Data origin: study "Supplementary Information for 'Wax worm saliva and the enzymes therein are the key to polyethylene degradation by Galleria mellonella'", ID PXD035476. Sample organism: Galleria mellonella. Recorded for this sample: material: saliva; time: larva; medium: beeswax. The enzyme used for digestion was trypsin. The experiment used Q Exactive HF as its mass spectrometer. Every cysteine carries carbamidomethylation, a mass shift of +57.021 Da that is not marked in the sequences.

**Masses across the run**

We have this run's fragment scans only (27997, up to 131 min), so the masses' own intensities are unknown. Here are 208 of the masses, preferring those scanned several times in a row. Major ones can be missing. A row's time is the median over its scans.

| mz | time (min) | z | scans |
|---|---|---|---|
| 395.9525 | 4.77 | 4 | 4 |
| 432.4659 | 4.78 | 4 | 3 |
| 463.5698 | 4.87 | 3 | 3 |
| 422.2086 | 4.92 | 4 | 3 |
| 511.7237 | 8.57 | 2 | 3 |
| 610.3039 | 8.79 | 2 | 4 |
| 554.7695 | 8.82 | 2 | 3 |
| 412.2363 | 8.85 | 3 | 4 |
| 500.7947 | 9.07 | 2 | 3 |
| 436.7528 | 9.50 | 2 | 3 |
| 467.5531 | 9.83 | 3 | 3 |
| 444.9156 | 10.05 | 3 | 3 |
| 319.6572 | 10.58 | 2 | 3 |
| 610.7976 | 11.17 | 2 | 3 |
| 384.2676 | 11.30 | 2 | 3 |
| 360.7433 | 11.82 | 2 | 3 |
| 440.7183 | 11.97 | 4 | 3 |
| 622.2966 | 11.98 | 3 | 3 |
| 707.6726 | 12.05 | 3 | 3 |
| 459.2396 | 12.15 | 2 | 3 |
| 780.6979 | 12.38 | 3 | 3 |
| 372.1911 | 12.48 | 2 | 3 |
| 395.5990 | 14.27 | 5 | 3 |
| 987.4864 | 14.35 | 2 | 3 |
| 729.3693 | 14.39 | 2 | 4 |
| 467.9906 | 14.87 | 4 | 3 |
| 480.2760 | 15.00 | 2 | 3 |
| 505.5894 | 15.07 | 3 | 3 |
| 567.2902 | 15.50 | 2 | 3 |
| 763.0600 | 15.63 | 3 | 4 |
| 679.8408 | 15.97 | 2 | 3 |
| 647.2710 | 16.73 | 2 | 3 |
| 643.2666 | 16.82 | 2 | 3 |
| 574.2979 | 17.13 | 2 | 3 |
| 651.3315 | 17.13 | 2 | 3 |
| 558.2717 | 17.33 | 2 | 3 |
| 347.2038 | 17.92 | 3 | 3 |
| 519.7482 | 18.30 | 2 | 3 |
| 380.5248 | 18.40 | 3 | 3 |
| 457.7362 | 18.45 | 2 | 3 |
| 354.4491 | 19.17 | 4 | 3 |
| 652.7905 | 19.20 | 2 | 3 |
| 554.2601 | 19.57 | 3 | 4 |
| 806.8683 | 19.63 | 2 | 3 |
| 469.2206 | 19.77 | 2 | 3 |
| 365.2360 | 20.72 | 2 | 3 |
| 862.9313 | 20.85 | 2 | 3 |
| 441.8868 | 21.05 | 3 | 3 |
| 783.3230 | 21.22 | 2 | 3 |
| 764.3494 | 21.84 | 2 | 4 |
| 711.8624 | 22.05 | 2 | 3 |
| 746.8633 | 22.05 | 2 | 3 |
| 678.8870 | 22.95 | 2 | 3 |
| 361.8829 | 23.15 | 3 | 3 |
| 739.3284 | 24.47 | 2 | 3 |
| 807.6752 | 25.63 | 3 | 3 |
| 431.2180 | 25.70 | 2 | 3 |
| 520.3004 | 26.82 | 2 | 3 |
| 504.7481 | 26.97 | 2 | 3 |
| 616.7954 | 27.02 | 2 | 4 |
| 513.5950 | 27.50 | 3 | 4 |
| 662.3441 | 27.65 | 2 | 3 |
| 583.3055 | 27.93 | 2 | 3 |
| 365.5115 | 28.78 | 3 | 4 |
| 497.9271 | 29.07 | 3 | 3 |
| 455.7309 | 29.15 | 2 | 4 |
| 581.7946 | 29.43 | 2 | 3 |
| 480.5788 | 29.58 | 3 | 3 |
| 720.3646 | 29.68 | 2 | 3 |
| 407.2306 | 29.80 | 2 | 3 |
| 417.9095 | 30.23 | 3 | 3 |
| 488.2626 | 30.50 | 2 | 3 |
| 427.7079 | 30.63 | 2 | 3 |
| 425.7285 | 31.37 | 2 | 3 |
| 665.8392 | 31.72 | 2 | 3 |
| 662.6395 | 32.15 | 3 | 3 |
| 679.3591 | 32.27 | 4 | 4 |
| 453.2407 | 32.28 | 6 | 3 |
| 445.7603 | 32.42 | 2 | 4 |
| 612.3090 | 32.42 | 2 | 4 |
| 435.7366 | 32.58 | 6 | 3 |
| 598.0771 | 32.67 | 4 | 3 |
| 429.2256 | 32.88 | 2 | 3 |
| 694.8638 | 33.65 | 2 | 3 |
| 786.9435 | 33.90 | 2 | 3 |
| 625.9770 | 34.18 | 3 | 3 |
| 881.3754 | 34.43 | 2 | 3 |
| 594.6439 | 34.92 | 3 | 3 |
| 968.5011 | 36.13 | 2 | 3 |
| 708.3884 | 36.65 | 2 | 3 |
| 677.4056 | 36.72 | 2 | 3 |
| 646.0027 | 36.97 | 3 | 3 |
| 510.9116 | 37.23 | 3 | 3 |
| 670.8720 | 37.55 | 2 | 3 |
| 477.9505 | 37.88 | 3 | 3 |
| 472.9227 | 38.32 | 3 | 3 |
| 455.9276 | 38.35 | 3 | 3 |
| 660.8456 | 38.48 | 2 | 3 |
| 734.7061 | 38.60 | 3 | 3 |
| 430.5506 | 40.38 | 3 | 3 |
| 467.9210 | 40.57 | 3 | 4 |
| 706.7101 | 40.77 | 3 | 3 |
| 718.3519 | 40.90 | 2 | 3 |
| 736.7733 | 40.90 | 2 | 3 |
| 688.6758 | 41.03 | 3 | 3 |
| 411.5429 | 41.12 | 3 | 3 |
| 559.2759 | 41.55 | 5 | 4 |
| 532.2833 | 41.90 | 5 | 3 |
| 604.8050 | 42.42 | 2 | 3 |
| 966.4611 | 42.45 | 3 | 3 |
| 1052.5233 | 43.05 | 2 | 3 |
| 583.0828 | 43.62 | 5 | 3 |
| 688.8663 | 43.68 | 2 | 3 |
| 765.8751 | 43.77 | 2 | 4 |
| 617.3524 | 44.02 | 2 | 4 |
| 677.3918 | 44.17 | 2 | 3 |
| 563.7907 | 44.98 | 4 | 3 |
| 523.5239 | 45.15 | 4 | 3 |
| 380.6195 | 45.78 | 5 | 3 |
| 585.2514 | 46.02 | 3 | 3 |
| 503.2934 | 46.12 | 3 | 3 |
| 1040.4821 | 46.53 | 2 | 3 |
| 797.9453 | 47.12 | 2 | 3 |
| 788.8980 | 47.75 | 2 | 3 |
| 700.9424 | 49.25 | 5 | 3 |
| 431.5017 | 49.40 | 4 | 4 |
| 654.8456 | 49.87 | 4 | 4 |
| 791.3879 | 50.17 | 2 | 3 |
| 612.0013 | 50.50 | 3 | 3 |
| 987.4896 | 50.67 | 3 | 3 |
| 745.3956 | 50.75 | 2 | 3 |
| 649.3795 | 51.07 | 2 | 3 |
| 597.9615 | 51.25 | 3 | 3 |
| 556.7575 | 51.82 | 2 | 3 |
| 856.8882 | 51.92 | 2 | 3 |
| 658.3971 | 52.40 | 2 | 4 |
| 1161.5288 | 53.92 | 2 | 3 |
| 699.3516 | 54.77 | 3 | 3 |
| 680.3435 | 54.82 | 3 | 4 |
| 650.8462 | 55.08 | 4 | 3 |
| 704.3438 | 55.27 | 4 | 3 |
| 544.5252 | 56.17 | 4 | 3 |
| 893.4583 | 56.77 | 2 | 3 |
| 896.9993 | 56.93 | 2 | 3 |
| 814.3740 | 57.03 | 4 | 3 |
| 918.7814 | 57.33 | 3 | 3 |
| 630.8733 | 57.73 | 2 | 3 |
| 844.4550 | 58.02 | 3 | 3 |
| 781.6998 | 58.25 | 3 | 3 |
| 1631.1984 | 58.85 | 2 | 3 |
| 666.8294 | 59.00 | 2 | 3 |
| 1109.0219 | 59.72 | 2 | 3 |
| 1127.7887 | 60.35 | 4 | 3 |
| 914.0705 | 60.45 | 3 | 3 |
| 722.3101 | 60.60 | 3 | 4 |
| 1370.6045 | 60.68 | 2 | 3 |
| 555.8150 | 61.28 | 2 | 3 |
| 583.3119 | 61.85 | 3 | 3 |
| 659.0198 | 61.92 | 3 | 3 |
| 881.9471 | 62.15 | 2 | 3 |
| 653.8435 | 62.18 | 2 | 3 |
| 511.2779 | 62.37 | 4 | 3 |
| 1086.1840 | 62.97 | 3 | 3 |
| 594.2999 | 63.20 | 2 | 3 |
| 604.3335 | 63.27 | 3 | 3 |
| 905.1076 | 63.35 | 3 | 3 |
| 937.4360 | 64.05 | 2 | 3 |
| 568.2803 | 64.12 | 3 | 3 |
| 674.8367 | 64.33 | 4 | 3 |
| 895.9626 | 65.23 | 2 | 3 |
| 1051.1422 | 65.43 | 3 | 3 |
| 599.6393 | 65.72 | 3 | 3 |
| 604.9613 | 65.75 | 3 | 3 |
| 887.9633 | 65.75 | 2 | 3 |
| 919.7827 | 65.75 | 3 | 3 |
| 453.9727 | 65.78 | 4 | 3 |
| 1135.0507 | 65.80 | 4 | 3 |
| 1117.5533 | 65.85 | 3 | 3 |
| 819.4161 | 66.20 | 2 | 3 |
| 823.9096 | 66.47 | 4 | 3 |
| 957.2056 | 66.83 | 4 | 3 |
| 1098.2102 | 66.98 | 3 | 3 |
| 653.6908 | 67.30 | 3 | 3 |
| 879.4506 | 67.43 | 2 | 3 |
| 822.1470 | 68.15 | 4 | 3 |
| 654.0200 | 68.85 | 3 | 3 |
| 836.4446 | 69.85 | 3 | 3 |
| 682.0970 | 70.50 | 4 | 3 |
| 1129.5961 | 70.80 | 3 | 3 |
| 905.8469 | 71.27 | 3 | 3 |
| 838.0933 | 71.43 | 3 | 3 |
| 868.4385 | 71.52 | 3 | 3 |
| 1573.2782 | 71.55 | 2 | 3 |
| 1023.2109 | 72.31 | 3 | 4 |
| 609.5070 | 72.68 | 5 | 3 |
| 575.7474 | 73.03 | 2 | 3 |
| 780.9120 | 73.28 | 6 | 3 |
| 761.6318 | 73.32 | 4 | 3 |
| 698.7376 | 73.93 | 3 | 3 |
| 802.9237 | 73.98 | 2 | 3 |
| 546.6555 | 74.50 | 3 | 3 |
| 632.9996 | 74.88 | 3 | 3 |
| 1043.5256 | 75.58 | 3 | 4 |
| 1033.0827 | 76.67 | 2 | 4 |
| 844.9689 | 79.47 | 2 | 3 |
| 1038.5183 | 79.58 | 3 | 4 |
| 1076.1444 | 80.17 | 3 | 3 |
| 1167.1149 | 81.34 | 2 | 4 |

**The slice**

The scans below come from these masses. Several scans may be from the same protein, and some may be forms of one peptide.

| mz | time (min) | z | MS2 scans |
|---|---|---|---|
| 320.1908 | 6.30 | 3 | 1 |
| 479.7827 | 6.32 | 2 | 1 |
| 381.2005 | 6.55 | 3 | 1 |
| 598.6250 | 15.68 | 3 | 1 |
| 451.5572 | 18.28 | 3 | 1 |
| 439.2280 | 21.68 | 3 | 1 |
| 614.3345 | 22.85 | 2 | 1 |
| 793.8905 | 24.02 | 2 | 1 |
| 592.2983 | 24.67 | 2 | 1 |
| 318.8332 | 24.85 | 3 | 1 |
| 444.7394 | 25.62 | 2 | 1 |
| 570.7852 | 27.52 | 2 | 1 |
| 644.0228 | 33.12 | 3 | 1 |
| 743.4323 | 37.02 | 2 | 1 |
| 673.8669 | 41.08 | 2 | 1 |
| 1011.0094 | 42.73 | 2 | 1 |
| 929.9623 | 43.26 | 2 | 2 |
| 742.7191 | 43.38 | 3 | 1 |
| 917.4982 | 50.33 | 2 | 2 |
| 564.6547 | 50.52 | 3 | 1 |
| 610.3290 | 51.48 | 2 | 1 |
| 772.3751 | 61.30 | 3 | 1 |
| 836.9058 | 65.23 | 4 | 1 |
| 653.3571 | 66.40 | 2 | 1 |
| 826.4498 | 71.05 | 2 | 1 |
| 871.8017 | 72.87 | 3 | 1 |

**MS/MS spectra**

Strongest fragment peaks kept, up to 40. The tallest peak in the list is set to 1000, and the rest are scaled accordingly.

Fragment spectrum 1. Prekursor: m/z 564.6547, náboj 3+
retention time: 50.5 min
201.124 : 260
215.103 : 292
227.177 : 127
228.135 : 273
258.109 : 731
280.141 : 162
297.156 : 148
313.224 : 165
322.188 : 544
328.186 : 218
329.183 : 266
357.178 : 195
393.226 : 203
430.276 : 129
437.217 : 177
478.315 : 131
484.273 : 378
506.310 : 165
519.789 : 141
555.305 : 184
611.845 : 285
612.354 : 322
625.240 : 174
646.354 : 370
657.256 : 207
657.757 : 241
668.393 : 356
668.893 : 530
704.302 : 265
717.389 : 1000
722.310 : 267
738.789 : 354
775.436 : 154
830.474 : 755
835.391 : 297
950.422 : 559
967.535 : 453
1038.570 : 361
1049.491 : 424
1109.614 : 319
Labelled peaks: y4 (430.28), y6 (646.35), y7 (717.39), y8 (830.47), y9 (967.54), y9^2+ (484.27), y10 (1038.57), y10^2+ (519.79), y11 (1109.61), y11^2+ (555.31), y12^2+ (611.85), y13^2+ (668.39), y15^2+ (775.44), b3 (258.11), b4 (357.18), a4 (329.18), int. DV (215.10), int. LL (227.18), int. AAH (280.14), int. AHL (322.19), int. DVL (328.19), int. LAAH (393.23), y13^2+ M+1 (668.89)
Sequence: AADVLLAAHLASEAALR (99%)

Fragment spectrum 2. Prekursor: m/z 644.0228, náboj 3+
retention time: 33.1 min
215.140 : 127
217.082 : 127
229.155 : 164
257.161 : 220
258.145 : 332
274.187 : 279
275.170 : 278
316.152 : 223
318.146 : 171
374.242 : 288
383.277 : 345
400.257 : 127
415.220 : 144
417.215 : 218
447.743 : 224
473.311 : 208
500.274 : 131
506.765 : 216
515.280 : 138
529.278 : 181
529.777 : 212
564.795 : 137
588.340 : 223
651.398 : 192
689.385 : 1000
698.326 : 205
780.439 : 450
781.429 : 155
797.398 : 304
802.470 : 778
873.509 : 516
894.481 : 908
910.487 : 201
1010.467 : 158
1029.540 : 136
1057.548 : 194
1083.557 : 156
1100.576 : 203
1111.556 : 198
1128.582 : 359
Labelled peaks: y2 (275.17), y3 (374.24), y4 (473.31), y5 (588.34), y6 (689.39), y7 (802.47), y8 (873.51), b3 (383.28), b6 (651.40), b7 (780.44), b8 (894.48), b8^2+ (447.74), b9 (1057.55), b9^2+ (529.28), b10 (1128.58), b10^2+ (564.80), y2-H2O (257.16), y2-NH3 (258.15), b10-NH3 (1111.56), int. IT (215.14), int. TD (217.08), int. TDV (316.15), int. TDVV (415.22), b9^2+ M+1 (529.78)
Sequence: LLRPGNENYAITDVVQK (99%)

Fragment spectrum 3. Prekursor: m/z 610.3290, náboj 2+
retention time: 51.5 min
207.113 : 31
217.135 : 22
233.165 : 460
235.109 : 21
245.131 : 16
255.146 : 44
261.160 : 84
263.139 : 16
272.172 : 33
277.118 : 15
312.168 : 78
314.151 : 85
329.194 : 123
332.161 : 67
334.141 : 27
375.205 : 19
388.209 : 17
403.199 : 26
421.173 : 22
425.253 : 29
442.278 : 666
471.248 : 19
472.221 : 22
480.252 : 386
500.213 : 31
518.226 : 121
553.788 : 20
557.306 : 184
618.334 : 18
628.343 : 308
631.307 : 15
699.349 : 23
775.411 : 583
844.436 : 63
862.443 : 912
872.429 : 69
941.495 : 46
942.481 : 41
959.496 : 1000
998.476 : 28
Labelled peaks: y2 (272.17), y3 (329.19), y4 (442.28), y5 (557.31), y6 (628.34), y7 (775.41), y7^2+ (388.21), y8 (862.44), y9 (959.50), y9^2+ (480.25), y10^2+ (553.79), b2 (261.16), y2-NH3 (255.15), y3-NH3 (312.17), y4-NH3 (425.25), y8-H2O (844.44), y9-H2O^2+ (471.25), a2 (233.17), int. SF-CO (207.11), int. FP-CO (217.14), int. SF (235.11), int. FP (245.13), int. FPS-H2O (314.15), int. FPS (332.16), int. FAD (334.14), int. PSFA (403.20), int. SFAD (421.17), int. PSFAD (518.23), int. PSFADI (631.31)
Sequence: LFPSFADIGPR (99%)

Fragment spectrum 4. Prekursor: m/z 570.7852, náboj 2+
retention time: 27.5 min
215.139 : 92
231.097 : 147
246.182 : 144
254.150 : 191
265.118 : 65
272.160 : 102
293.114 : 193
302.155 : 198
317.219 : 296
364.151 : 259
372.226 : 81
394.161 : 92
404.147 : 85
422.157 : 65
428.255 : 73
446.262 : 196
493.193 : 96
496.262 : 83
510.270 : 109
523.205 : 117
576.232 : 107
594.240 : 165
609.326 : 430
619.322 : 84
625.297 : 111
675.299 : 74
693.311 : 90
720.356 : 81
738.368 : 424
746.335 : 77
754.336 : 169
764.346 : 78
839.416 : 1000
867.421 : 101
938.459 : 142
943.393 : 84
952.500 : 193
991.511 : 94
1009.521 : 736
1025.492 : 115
Labelled peaks: y2 (246.18), y3 (317.22), y4 (446.26), y5 (609.33), y6 (738.37), y7 (839.42), y8 (952.50), y9 (1009.52), b3 (302.16), y6-H2O (720.36), y9-H2O (991.51), y9-H2O^2+ (496.26), int. LT (215.14), int. TE (231.10), int. GLT-H2O (254.15), int. EY-CO (265.12), int. GLT (272.16), int. EY (293.11), int. YQ[+0.9840]A (364.15), int. TEY (394.16), int. EYQ[+0.9840]-H2O (404.15), int. EYQ[+0.9840] (422.16), int. EYQ[+0.9840]A (493.19), int. TEYQ[+0.9840] (523.21)
Sequence: MGLTEYQ[+0.9840]AVK (99%)

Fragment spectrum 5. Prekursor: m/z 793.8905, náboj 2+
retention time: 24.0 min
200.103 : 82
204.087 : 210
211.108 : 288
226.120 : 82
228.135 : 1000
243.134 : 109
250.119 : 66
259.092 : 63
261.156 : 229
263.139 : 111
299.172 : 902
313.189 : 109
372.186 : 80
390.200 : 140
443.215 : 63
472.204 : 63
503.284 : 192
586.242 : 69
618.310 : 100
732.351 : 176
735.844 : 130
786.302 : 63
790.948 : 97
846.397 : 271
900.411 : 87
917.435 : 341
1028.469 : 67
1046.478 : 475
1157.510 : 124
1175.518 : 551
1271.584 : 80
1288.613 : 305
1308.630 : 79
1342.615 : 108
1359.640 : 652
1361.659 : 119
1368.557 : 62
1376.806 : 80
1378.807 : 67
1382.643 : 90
Labelled peaks: y2 (261.16), y3 (390.20), y4 (503.28), y5 (618.31), y6 (732.35), y7 (846.40), y8 (917.44), y9 (1046.48), y10 (1175.52), y11 (1288.61), y12 (1359.64), b2 (228.14), b3 (299.17), y3-H2O (372.19), y8-NH3 (900.41), y9-H2O (1028.47), y10-H2O (1157.51), y11-NH3 (1271.58), y12-NH3 (1342.62), y13-NH3^2+ (735.84), b2-NH3 (211.11), int. QA (200.10), int. LE (243.13), int. EE (259.09), int. QAL (313.19), int. ALEE (443.22), int. NDLE (472.20)
Sequence: VQALEEANNDLENK (99%)

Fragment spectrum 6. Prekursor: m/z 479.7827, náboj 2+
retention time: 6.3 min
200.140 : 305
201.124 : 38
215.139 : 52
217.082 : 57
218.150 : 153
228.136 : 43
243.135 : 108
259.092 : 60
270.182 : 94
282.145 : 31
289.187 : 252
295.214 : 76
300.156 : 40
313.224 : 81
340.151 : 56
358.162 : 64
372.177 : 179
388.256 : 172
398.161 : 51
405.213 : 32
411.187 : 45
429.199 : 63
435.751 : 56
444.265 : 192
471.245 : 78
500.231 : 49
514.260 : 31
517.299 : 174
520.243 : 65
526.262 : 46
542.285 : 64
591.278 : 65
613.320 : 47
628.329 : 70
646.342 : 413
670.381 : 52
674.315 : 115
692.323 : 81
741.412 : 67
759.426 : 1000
Labelled peaks: y2 (218.15), y3 (289.19), y4 (388.26), y5 (517.30), y6 (646.34), y7 (759.43), y8^2+ (444.27), b2 (200.14), b3 (313.22), b6 (670.38), b7 (741.41), y2-NH3 (201.12), y6-H2O (628.33), y8-NH3^2+ (435.75), b3-H2O (295.21), int. LE-CO (215.14), int. LE (243.14), int. EE (259.09), int. EVA-H2O (282.15), int. EVA (300.16), int. EEV-H2O (340.15), int. EEV (358.16), int. LEE (372.18), int. EEVA (429.20), int. LEEV (471.25)
Sequence: AKLEEVAAK (99%)

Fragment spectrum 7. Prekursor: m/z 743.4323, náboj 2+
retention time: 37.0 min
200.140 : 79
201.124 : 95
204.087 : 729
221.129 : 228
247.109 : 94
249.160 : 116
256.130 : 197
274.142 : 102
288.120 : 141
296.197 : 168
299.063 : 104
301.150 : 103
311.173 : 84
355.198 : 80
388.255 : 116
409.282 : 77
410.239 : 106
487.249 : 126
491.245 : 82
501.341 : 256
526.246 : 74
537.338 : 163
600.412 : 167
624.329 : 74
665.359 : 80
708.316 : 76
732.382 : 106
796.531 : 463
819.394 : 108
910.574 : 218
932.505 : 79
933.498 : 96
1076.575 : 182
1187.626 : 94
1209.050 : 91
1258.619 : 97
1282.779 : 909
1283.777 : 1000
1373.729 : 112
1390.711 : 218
Labelled peaks: no assignments
Sequence: unidentified

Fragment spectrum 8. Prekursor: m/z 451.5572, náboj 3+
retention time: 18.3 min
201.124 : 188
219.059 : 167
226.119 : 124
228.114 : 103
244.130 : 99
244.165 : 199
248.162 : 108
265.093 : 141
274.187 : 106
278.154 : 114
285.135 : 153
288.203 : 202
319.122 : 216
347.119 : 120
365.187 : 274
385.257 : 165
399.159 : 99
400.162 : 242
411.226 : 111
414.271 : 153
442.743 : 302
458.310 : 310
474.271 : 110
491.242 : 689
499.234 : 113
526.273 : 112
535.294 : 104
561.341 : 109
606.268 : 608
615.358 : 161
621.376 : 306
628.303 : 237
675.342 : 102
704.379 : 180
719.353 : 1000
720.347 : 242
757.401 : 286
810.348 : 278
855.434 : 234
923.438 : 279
Labelled peaks: y2 (278.15), y3 (365.19), y5 (535.29), y7 (810.35), y8 (923.44), y9^2+ (526.27)
Sequence: VSDKLDCGISMK (90%)

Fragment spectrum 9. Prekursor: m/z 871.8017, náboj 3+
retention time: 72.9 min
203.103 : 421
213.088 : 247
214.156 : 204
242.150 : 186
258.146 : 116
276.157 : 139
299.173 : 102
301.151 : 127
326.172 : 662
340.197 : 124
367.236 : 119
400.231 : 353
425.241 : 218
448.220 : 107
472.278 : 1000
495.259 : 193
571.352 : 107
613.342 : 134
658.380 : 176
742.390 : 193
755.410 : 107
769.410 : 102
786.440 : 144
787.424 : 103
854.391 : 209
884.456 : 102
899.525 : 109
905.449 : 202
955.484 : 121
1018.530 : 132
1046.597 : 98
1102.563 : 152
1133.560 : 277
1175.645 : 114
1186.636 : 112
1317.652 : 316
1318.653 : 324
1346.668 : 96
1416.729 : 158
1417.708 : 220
Labelled peaks: y2 (276.16), y4 (472.28), y5 (571.35), y6 (658.38), y7 (786.44), y8 (899.53), y9 (1046.60), y10 (1175.65), b2 (242.15), b3 (299.17), y2-H2O (258.15), y7-NH3 (769.41), b8-H2O (854.39), a2 (214.16), int. PVE (326.17), int. PNK (340.20), int. VPVE (425.24)
Sequence: QLGLETDDPNKLLEFLQSVPVEK isolated at M+1 (85%); or something unlisted (15%)

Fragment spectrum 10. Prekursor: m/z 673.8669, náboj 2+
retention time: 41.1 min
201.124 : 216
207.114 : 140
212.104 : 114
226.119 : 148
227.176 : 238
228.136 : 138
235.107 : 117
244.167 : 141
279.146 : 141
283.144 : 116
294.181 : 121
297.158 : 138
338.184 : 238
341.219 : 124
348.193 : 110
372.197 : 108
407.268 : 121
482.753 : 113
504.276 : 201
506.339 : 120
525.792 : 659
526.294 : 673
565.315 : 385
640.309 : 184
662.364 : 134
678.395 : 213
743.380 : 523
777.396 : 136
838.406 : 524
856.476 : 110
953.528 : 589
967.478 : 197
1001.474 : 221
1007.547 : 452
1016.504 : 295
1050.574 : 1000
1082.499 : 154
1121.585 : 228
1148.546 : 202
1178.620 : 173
Labelled peaks: y6 (743.38), y6^2+ (372.20), y7 (856.48), y8 (953.53), y9 (1050.57), y9^2+ (525.79), y10 (1178.62), b3 (297.16), b9 (1016.50), b3-H2O (279.15), y9^2+ M+1 (526.29)
Sequence: APQPPLPWEGVR (99%)

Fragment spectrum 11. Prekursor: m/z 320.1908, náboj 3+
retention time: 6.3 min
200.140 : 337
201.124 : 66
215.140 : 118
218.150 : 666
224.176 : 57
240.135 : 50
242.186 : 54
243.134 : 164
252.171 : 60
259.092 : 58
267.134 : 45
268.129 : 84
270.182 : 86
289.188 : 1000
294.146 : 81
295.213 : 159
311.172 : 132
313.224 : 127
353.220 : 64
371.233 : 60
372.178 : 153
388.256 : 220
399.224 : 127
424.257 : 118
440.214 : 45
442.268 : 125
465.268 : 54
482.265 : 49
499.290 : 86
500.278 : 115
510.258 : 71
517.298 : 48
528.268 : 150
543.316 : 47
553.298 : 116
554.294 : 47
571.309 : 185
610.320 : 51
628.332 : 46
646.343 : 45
Same neutral mass as scan 6, at another charge and at about the same time. The peaks in common include that scan's b2, b3, y2, y3, y4, y5 and y6.
Labelled peaks: y2 (218.15), y3 (289.19), y4 (388.26), y5 (517.30), y6 (646.34), b2 (200.14), b3 (313.22), b4 (442.27), b5 (571.31), y2-NH3 (201.12), y4-NH3 (371.23), y5-H2O (499.29), y5-NH3 (500.28), y6-H2O (628.33), b3-H2O (295.21), b4-H2O (424.26), b5-H2O (553.30), a5 (543.32), int. LE-CO (215.14), int. KL (242.19), int. LE (243.13), int. EE (259.09), int. LEE (372.18)
Sequence: AKLEEVAAK (99%)

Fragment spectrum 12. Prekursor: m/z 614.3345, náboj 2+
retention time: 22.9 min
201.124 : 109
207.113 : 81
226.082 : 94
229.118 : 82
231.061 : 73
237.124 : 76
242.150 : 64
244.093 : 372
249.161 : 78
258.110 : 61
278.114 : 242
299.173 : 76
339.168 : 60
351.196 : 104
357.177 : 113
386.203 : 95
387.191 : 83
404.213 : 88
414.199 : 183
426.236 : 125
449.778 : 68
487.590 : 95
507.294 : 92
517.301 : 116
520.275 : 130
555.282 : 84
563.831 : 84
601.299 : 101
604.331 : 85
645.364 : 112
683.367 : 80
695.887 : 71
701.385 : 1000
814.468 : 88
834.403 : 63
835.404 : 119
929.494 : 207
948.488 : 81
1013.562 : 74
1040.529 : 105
Labelled peaks: y3 (404.21), y4 (517.30), y5 (604.33), y6 (701.39), y6^2+ (351.20), y7 (814.47), y8 (929.49), b3 (299.17), b4 (414.20), y3-H2O (386.20), y3-NH3 (387.19), y6-H2O (683.37), y9-NH3 (1040.53), y9-H2O^2+ (520.28), int. SI (201.12), int. DI (229.12), int. IQ (242.15), int. QD (244.09), int. QE (258.11), int. QDI (357.18), int. PSIQ (426.24), int. PSIQE (555.28)
Sequence: AVQDIPSIQEK (99%)

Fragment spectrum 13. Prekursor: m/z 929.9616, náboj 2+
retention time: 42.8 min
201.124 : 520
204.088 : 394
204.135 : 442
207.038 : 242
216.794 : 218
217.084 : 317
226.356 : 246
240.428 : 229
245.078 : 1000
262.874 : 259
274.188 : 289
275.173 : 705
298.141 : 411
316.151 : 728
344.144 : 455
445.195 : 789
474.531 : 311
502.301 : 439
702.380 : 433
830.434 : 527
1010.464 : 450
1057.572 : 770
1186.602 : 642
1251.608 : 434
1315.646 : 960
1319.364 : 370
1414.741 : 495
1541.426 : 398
Labelled peaks: y2 (204.14), y3 (275.17), y5 (502.30), y7 (702.38), y8 (830.43), y10 (1057.57), y11 (1186.60), y12 (1315.65), b2 (201.12), b3 (316.15), b4 (445.20), b3-H2O (298.14), int. DE-CO (217.08), int. DE (245.08), int. DEV (344.14)
Sequence: SLDEVEENLQAENLAGK (99%)

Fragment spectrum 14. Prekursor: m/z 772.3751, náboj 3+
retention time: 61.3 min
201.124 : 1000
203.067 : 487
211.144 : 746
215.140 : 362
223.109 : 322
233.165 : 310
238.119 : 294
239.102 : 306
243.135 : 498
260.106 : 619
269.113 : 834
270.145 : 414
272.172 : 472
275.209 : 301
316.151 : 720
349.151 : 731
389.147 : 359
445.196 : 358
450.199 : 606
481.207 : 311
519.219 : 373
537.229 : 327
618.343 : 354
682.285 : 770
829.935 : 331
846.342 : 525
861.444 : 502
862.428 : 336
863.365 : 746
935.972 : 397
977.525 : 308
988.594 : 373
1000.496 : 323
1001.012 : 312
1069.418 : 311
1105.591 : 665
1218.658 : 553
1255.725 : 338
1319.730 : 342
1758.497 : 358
Labelled peaks: y2 (275.21), y8 (977.53), y9 (1105.59), y11 (1319.73), y15^2+ (935.97), y16^2+ (1000.50), b2 (203.07), b3 (316.15), b4 (445.20), y11-CH4SO (1255.73), y14-H2O^2+ (861.44)
Sequence: SDLEMQYETLQEELM[+15.9949]ALKK (90%)

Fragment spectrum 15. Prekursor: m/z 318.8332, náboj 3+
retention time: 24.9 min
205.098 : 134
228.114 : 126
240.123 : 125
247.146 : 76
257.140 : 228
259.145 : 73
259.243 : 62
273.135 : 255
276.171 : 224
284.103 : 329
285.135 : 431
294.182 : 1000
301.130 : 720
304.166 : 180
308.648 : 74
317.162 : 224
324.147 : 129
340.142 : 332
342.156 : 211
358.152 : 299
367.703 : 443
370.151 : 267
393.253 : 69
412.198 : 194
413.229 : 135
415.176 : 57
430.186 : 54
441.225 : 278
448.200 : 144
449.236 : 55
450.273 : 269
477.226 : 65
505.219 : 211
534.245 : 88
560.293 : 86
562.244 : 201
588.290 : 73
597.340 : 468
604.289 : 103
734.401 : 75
Labelled peaks: y2 (294.18), y3 (393.25), y4 (450.27), y5 (597.34), y6 (734.40), y6^2+ (367.70), y7^2+ (449.24), b3 (358.15), b4 (505.22), b5 (562.24), y2-H2O (276.17), b3-H2O (340.14), a4 (477.23), a5 (534.25), int. FGV (304.17), int. HFG (342.16), int. HFGV (441.23), int. YHF (448.20)
Sequence: GYHFGVFK (99%)

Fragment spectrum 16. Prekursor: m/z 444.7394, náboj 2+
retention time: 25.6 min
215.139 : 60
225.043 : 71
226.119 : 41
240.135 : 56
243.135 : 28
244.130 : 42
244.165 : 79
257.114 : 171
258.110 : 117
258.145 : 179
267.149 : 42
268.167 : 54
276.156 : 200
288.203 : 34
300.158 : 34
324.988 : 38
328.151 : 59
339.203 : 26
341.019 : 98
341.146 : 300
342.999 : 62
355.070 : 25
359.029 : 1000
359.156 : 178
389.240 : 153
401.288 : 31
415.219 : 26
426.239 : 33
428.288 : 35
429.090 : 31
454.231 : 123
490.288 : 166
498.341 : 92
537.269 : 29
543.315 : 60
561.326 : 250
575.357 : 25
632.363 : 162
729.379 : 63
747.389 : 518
Labelled peaks: y2 (276.16), y3 (389.24), y4 (490.29), y5 (561.33), y6 (632.36), y7 (747.39), b2 (257.11), b3 (328.15), y2-H2O (258.15), y5-H2O (543.32), y7-H2O (729.38), a3 (300.16), int. TI (215.14), int. AAT-H2O (226.12), int. IE (243.14), int. AAT (244.13), int. DAA (258.11), int. DAAT (359.16), int. ATIE (415.22)
Sequence: [+42.0106]-VDAATIEK (99%)

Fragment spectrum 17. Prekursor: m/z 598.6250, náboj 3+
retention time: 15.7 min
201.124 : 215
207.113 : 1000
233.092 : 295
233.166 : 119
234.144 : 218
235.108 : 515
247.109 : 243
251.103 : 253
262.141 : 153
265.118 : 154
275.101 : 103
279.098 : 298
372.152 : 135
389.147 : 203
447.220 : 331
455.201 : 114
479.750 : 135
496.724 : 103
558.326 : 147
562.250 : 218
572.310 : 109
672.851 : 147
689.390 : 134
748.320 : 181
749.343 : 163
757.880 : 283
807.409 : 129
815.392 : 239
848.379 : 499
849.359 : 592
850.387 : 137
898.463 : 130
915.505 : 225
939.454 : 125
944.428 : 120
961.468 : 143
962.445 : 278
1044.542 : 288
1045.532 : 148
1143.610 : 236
Labelled peaks: y2 (234.14), y5 (558.33), y8 (915.51), y9 (1044.54), y10 (1143.61), y10^2+ (572.31), y14^2+ (757.88), y15^2+ (815.39), b2 (279.10), a2 (251.10), int. GNEA (372.15)
Sequence: YDGNEAVENSRPNLSK isolated at M+1 (90%)

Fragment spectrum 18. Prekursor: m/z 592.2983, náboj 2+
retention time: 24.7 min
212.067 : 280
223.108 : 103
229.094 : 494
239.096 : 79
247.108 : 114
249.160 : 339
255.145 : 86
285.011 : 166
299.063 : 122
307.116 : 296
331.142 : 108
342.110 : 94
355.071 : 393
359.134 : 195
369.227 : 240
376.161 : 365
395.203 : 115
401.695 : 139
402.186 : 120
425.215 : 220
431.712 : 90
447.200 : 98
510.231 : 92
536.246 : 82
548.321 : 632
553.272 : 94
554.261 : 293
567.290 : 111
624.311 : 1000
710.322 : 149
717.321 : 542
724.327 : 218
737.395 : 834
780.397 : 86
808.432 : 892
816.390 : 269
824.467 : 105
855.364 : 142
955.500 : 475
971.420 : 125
Labelled peaks: y4 (567.29), y5 (624.31), y6 (737.40), y7 (808.43), y8 (955.50), b2 (229.09), b3 (376.16), b4 (447.20), b2-NH3 (212.07), b3-NH3 (359.13)
Sequence: NNFALGYQTR (99%)

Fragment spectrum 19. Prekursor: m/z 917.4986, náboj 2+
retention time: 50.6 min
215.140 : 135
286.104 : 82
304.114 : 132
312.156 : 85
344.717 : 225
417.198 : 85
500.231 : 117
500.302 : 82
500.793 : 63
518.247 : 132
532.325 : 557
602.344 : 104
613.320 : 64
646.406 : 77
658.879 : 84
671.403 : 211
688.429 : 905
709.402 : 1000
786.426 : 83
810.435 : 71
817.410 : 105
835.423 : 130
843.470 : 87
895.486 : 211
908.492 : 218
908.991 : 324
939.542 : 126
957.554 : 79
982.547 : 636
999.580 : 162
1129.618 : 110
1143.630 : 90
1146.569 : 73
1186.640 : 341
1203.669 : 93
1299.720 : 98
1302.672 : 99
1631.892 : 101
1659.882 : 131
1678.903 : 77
Labelled peaks: no assignments
Sequence: no reliable match

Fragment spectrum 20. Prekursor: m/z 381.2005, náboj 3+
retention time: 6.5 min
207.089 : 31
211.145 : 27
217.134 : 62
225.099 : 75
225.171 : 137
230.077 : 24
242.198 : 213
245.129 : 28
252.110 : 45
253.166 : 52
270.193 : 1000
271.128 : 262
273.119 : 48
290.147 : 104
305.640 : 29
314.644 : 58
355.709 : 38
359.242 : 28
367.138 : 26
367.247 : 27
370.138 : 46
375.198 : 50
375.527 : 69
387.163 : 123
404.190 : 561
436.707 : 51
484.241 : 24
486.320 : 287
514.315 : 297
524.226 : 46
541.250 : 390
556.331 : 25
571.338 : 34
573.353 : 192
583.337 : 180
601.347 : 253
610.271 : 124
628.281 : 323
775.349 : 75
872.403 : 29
Labelled peaks: y2 (290.15), y3 (404.19), y4 (541.25), y4^2+ (271.13), y5 (628.28), y5^2+ (314.64), y6 (775.35), y7 (872.40), y7^2+ (436.71), b2 (270.19), b3 (367.25), b4 (514.32), b5 (601.35), b8^2+ (484.24), y2-NH3 (273.12), y3-NH3 (387.16), y4-NH3 (524.23), y5-H2O (610.27), y5-H2O^2+ (305.64), b2-NH3 (253.17), b5-H2O (583.34), a2 (242.20), a4 (486.32), a5 (573.35), parent-H2O^3+ (375.20), parent-NH3^3+ (375.53), int. SH-H2O (207.09), int. IP (211.15), int. PF-CO (217.13), int. SH (225.10), int. ND (230.08), int. PF (245.13), int. HN (252.11), int. HND (367.14)
Sequence: RIPFSHNDR (99%)

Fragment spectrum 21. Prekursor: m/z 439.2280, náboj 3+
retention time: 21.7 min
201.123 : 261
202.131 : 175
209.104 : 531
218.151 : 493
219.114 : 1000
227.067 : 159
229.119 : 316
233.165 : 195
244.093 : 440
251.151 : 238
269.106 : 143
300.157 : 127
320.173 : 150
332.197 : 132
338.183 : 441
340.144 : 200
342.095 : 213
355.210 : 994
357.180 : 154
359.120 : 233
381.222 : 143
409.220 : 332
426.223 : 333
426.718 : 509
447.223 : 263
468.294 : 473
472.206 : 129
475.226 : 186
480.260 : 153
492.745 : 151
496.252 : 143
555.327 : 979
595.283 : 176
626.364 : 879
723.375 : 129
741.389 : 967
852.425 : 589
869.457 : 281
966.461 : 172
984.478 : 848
Labelled peaks: y2 (218.15), y3 (355.21), y4 (468.29), y5 (555.33), y6 (626.36), y7 (741.39), y8 (869.46), y9 (984.48), y9^2+ (492.75), b2 (219.11), b3 (332.20), b4 (447.22), y2-NH3 (201.12), y3-NH3 (338.18), y7-H2O (723.38), y8-NH3 (852.43), y8-H2O^2+ (426.22), y8-NH3^2+ (426.72), y9-H2O (966.46), int. HA (209.10), int. LD (229.12), int. DQ (244.09), int. LH (251.15), int. ALD (300.16), int. LDQ (357.18), int. DQD (359.12), int. ASLH (409.22), int. LDQD (472.21)
Sequence: FALDQDASLHAK (99%)

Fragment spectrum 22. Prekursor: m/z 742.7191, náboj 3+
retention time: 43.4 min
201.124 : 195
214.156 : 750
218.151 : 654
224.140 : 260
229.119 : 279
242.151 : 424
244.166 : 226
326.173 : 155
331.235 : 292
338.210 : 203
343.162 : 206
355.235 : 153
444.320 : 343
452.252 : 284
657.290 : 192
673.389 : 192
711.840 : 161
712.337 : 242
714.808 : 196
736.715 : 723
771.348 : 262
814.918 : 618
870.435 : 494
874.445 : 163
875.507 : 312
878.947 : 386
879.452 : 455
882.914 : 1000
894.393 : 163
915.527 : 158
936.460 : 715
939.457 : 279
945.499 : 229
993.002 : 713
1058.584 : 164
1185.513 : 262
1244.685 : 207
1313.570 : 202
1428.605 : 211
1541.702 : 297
Labelled peaks: y2 (218.15), y3 (331.24), y4 (444.32), y6 (673.39), y14^2+ (814.92), y15^2+ (878.95), y16^2+ (936.46), y17^2+ (993.00), b2 (242.15), b3 (355.24), y2-NH3 (201.12), y15-NH3^2+ (870.44), b2-H2O (224.14), b3-NH3 (338.21), b4-H2O (452.25), b12-H2O^2+ (711.84), b15-H2O^2+ (882.91), b16-H2O^2+ (939.46), a2 (214.16), parent-H2O^3+ (736.72), int. LD (229.12), int. LND (343.16), b12-H2O^2+ M+1 (712.34), y15^2+ M+1 (879.45)
Sequence: QLLDQGQDRQEELNDLLAK (99%)

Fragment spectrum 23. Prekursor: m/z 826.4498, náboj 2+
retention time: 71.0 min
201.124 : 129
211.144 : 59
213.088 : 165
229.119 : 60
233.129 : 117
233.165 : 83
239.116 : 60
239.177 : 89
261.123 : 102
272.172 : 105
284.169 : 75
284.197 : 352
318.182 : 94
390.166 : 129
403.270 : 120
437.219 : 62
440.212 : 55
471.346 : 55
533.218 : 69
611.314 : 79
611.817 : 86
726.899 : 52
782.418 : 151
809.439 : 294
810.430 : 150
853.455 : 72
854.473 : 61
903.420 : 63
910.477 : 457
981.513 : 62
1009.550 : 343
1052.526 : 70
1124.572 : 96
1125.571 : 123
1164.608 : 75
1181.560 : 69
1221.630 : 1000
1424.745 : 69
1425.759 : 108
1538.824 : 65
Labelled peaks: y2 (272.17), y6 (782.42), y7 (853.46), y8 (910.48), y9 (1009.55), y10 (1124.57), y11 (1221.63), y11^2+ (611.31), b3 (284.20), int. LP (211.14), int. PD (213.09), int. GLF (318.18), int. PDVGA (440.21), y11^2+ M+1 (611.82), y10 M+1 (1125.57)
Sequence: IGLFPDVGASYFLPR (99%)

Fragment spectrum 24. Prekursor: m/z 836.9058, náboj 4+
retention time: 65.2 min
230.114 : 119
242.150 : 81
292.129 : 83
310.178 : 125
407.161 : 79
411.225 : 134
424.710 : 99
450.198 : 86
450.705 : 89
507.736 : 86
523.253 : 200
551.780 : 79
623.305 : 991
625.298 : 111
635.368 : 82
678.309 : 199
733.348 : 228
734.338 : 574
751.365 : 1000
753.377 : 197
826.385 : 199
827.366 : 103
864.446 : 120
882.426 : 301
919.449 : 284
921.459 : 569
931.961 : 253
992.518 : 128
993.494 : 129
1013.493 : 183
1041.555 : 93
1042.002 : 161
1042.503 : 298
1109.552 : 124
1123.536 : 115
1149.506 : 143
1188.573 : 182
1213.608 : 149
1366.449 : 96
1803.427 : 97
Labelled peaks: no assignments
Sequence: no confident match

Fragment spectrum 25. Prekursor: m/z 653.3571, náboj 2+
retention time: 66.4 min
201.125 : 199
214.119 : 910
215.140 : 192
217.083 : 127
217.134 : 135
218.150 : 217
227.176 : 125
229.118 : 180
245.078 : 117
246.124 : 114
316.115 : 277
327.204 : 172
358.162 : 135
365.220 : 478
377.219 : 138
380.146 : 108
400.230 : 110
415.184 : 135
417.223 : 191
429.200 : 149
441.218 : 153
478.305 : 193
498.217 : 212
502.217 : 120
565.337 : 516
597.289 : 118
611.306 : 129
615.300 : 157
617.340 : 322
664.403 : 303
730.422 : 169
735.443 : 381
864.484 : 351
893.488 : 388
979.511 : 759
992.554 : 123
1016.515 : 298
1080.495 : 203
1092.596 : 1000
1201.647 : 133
Labelled peaks: y2 (218.15), y3 (365.22), y4 (478.31), y5 (565.34), y6 (664.40), y7 (735.44), y8 (864.48), y9 (979.51), y10 (1092.60), b2 (214.12), b3 (327.20), y2-NH3 (201.13), int. DE-CO (217.08), int. LD (229.12), int. DE (245.08), int. DEA (316.12), int. LDE (358.16), int. DEAV (415.18), int. LDEA (429.20)
Sequence: NVLDEAVSLFAK (99%)
Probably co-isolated: ELSPVAEQLVYLSLGNAR, 3+, precursor 653.69. Ions: y4 (417.22), y6 (617.34), y7 (730.42), y8 (893.49), y9 (992.55)

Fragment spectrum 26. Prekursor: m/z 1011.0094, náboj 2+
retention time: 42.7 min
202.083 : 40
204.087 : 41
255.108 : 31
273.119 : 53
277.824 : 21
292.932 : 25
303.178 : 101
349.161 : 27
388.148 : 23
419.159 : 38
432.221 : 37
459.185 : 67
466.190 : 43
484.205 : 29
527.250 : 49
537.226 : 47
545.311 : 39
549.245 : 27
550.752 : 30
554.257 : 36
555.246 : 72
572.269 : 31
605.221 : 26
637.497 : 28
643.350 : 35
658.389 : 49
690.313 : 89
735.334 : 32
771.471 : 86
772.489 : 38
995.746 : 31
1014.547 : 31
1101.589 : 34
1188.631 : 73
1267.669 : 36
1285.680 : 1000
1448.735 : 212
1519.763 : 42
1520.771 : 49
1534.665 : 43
Labelled peaks: y3 (303.18), y4 (432.22), y5 (545.31), y6 (658.39), y7 (771.47), y9 (1014.55), y10 (1101.59), y11 (1188.63), y12 (1285.68), y12^2+ (643.35), y13 (1448.74), y14 (1519.76), b6 (572.27), b7 (735.33), y12-H2O (1267.67), b5-NH3 (484.21), b6-H2O (554.26), b6-NH3 (555.25), int. SN (202.08), int. SNA-H2O (255.11), int. SNA (273.12), int. GESN (388.15), y14 M+1 (1520.77)
Sequence: LGESNAYPSSQDIILEGAR isolated at M+1 (99%)

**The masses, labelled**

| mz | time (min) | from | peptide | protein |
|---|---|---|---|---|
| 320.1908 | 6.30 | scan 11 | AKLEEVAAK | arginine kinase (A0A6J1WLS9) |
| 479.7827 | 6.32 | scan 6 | AKLEEVAAK | arginine kinase (A0A6J1WLS9) |
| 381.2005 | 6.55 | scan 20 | RIPFSHNDR | arginine kinase (A0A6J1WLS9) |
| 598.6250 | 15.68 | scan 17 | YDGNEAVENSRPNLSK isolated at M+1 | Laminin subunit gamma-1 (A0A6J3C6G3) |
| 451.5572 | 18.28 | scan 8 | VSDKLDCGISMK | VDAC |
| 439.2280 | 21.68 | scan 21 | FALDQDASLHAK | VDAC |
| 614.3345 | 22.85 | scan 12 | AVQDIPSIQEK | Laminin subunit gamma-1 (A0A6J3C6G3) |
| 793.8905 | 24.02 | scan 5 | VQALEEANNDLENK | KRT9 of Homo sapiens (or a close relative), a contaminant |
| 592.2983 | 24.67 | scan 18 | NNFALGYQTR | VDAC |
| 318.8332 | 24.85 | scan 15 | GYHFGVFK | VDAC |
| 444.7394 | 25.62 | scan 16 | [+42.0106]-VDAATIEK | arginine kinase (A0A6J1WLS9) |
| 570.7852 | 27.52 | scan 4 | MGLTEYQ[+0.9840]AVK | arginine kinase (A0A6J1WLS9) |
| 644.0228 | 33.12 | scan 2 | LLRPGNENYAITDVVQK | Proliferation-associated protein 2G4 (A0A6J1WL74) |
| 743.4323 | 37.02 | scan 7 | unknown | - |
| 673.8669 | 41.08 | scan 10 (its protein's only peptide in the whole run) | APQPPLPWEGVR | Carboxylic ester hydrolase (A0A6J1W7H1) (rests on one peptide) |
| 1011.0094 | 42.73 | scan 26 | LGESNAYPSSQDIILEGAR isolated at M+1 | Laminin subunit gamma-1 (A0A6J3C6G3) |
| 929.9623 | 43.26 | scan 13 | SLDEVEENLQAENLAGK | Laminin subunit gamma-1 (A0A6J3C6G3) |
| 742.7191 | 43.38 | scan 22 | QLLDQGQDRQEELNDLLAK | Laminin subunit gamma-1 (A0A6J3C6G3) |
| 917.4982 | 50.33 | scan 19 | unknown | - |
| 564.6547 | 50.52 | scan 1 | AADVLLAAHLASEAALR | Proliferation-associated protein 2G4 (A0A6J1WL74) |
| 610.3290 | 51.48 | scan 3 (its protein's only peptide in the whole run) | LFPSFADIGPR | Hsp20 (rests on one peptide) |
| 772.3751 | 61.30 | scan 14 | SDLEMQYETLQEELM[+15.9949]ALKK | KRT9 of Homo sapiens (or a close relative), a contaminant |
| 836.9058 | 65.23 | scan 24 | unknown | - |
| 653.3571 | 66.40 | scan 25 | NVLDEAVSLFAK | Laminin subunit gamma-1 (A0A6J3C6G3) |
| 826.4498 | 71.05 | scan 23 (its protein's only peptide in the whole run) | IGLFPDVGASYFLPR | 3-hydroxyisobutyryl-CoA hydrolase, mitochondrial (A0ABM3MVV8) (rests on one peptide) |
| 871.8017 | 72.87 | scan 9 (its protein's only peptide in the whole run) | QLGLETDDPNKLLEFLQSVPVEK isolated at M+1 | Carboxylic ester hydrolase (A0A6J1W7H1) (rests on one peptide) |

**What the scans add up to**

- Scans 1 and 2: 2 peptides of Proliferation-associated protein 2G4 (LOC113515346, A0A6J1WL74). These scans cover residues 135-168 of its 379 residues.
- Scans 4, 6, 11, 16 and 20: 4 peptides of arginine kinase (LOC113515798, A0A6J1WLS9). These scans cover residues 32-39, 285-293, 324-332 and 360-369 of its 385 residues.
- Scans 5 and 14: 2 peptides of Keratin, type I cytoskeletal 9 (KRT9, P35527, Homo sapiens), a common contaminant. These scans cover residues 171-184 and 272-290 of its 623 residues.
- Scans 8, 15, 18 and 21: 4 peptides of Voltage-dependent anion-selective channel (VDAC, A0A3G1T1A5). These scans cover residues 20-27, 166-175, 197-208 and 224-235 of its 282 residues.
- Scans 9 and 10: 2 peptides of Carboxylic ester hydrolase (LOC113509569, A0A6J1W7H1). These scans cover residues 45-56 and 236-258 of its 535 residues.
- Scans 12, 13, 17, 22, 25 and 26: 6 peptides of Laminin subunit gamma-1 (LOC113514176, A0A6J3C6G3). These scans cover residues 579-597, 1128-1143, 1270-1281, 1336-1354, 1400-1410 and 1555-1571 of its 1633 residues.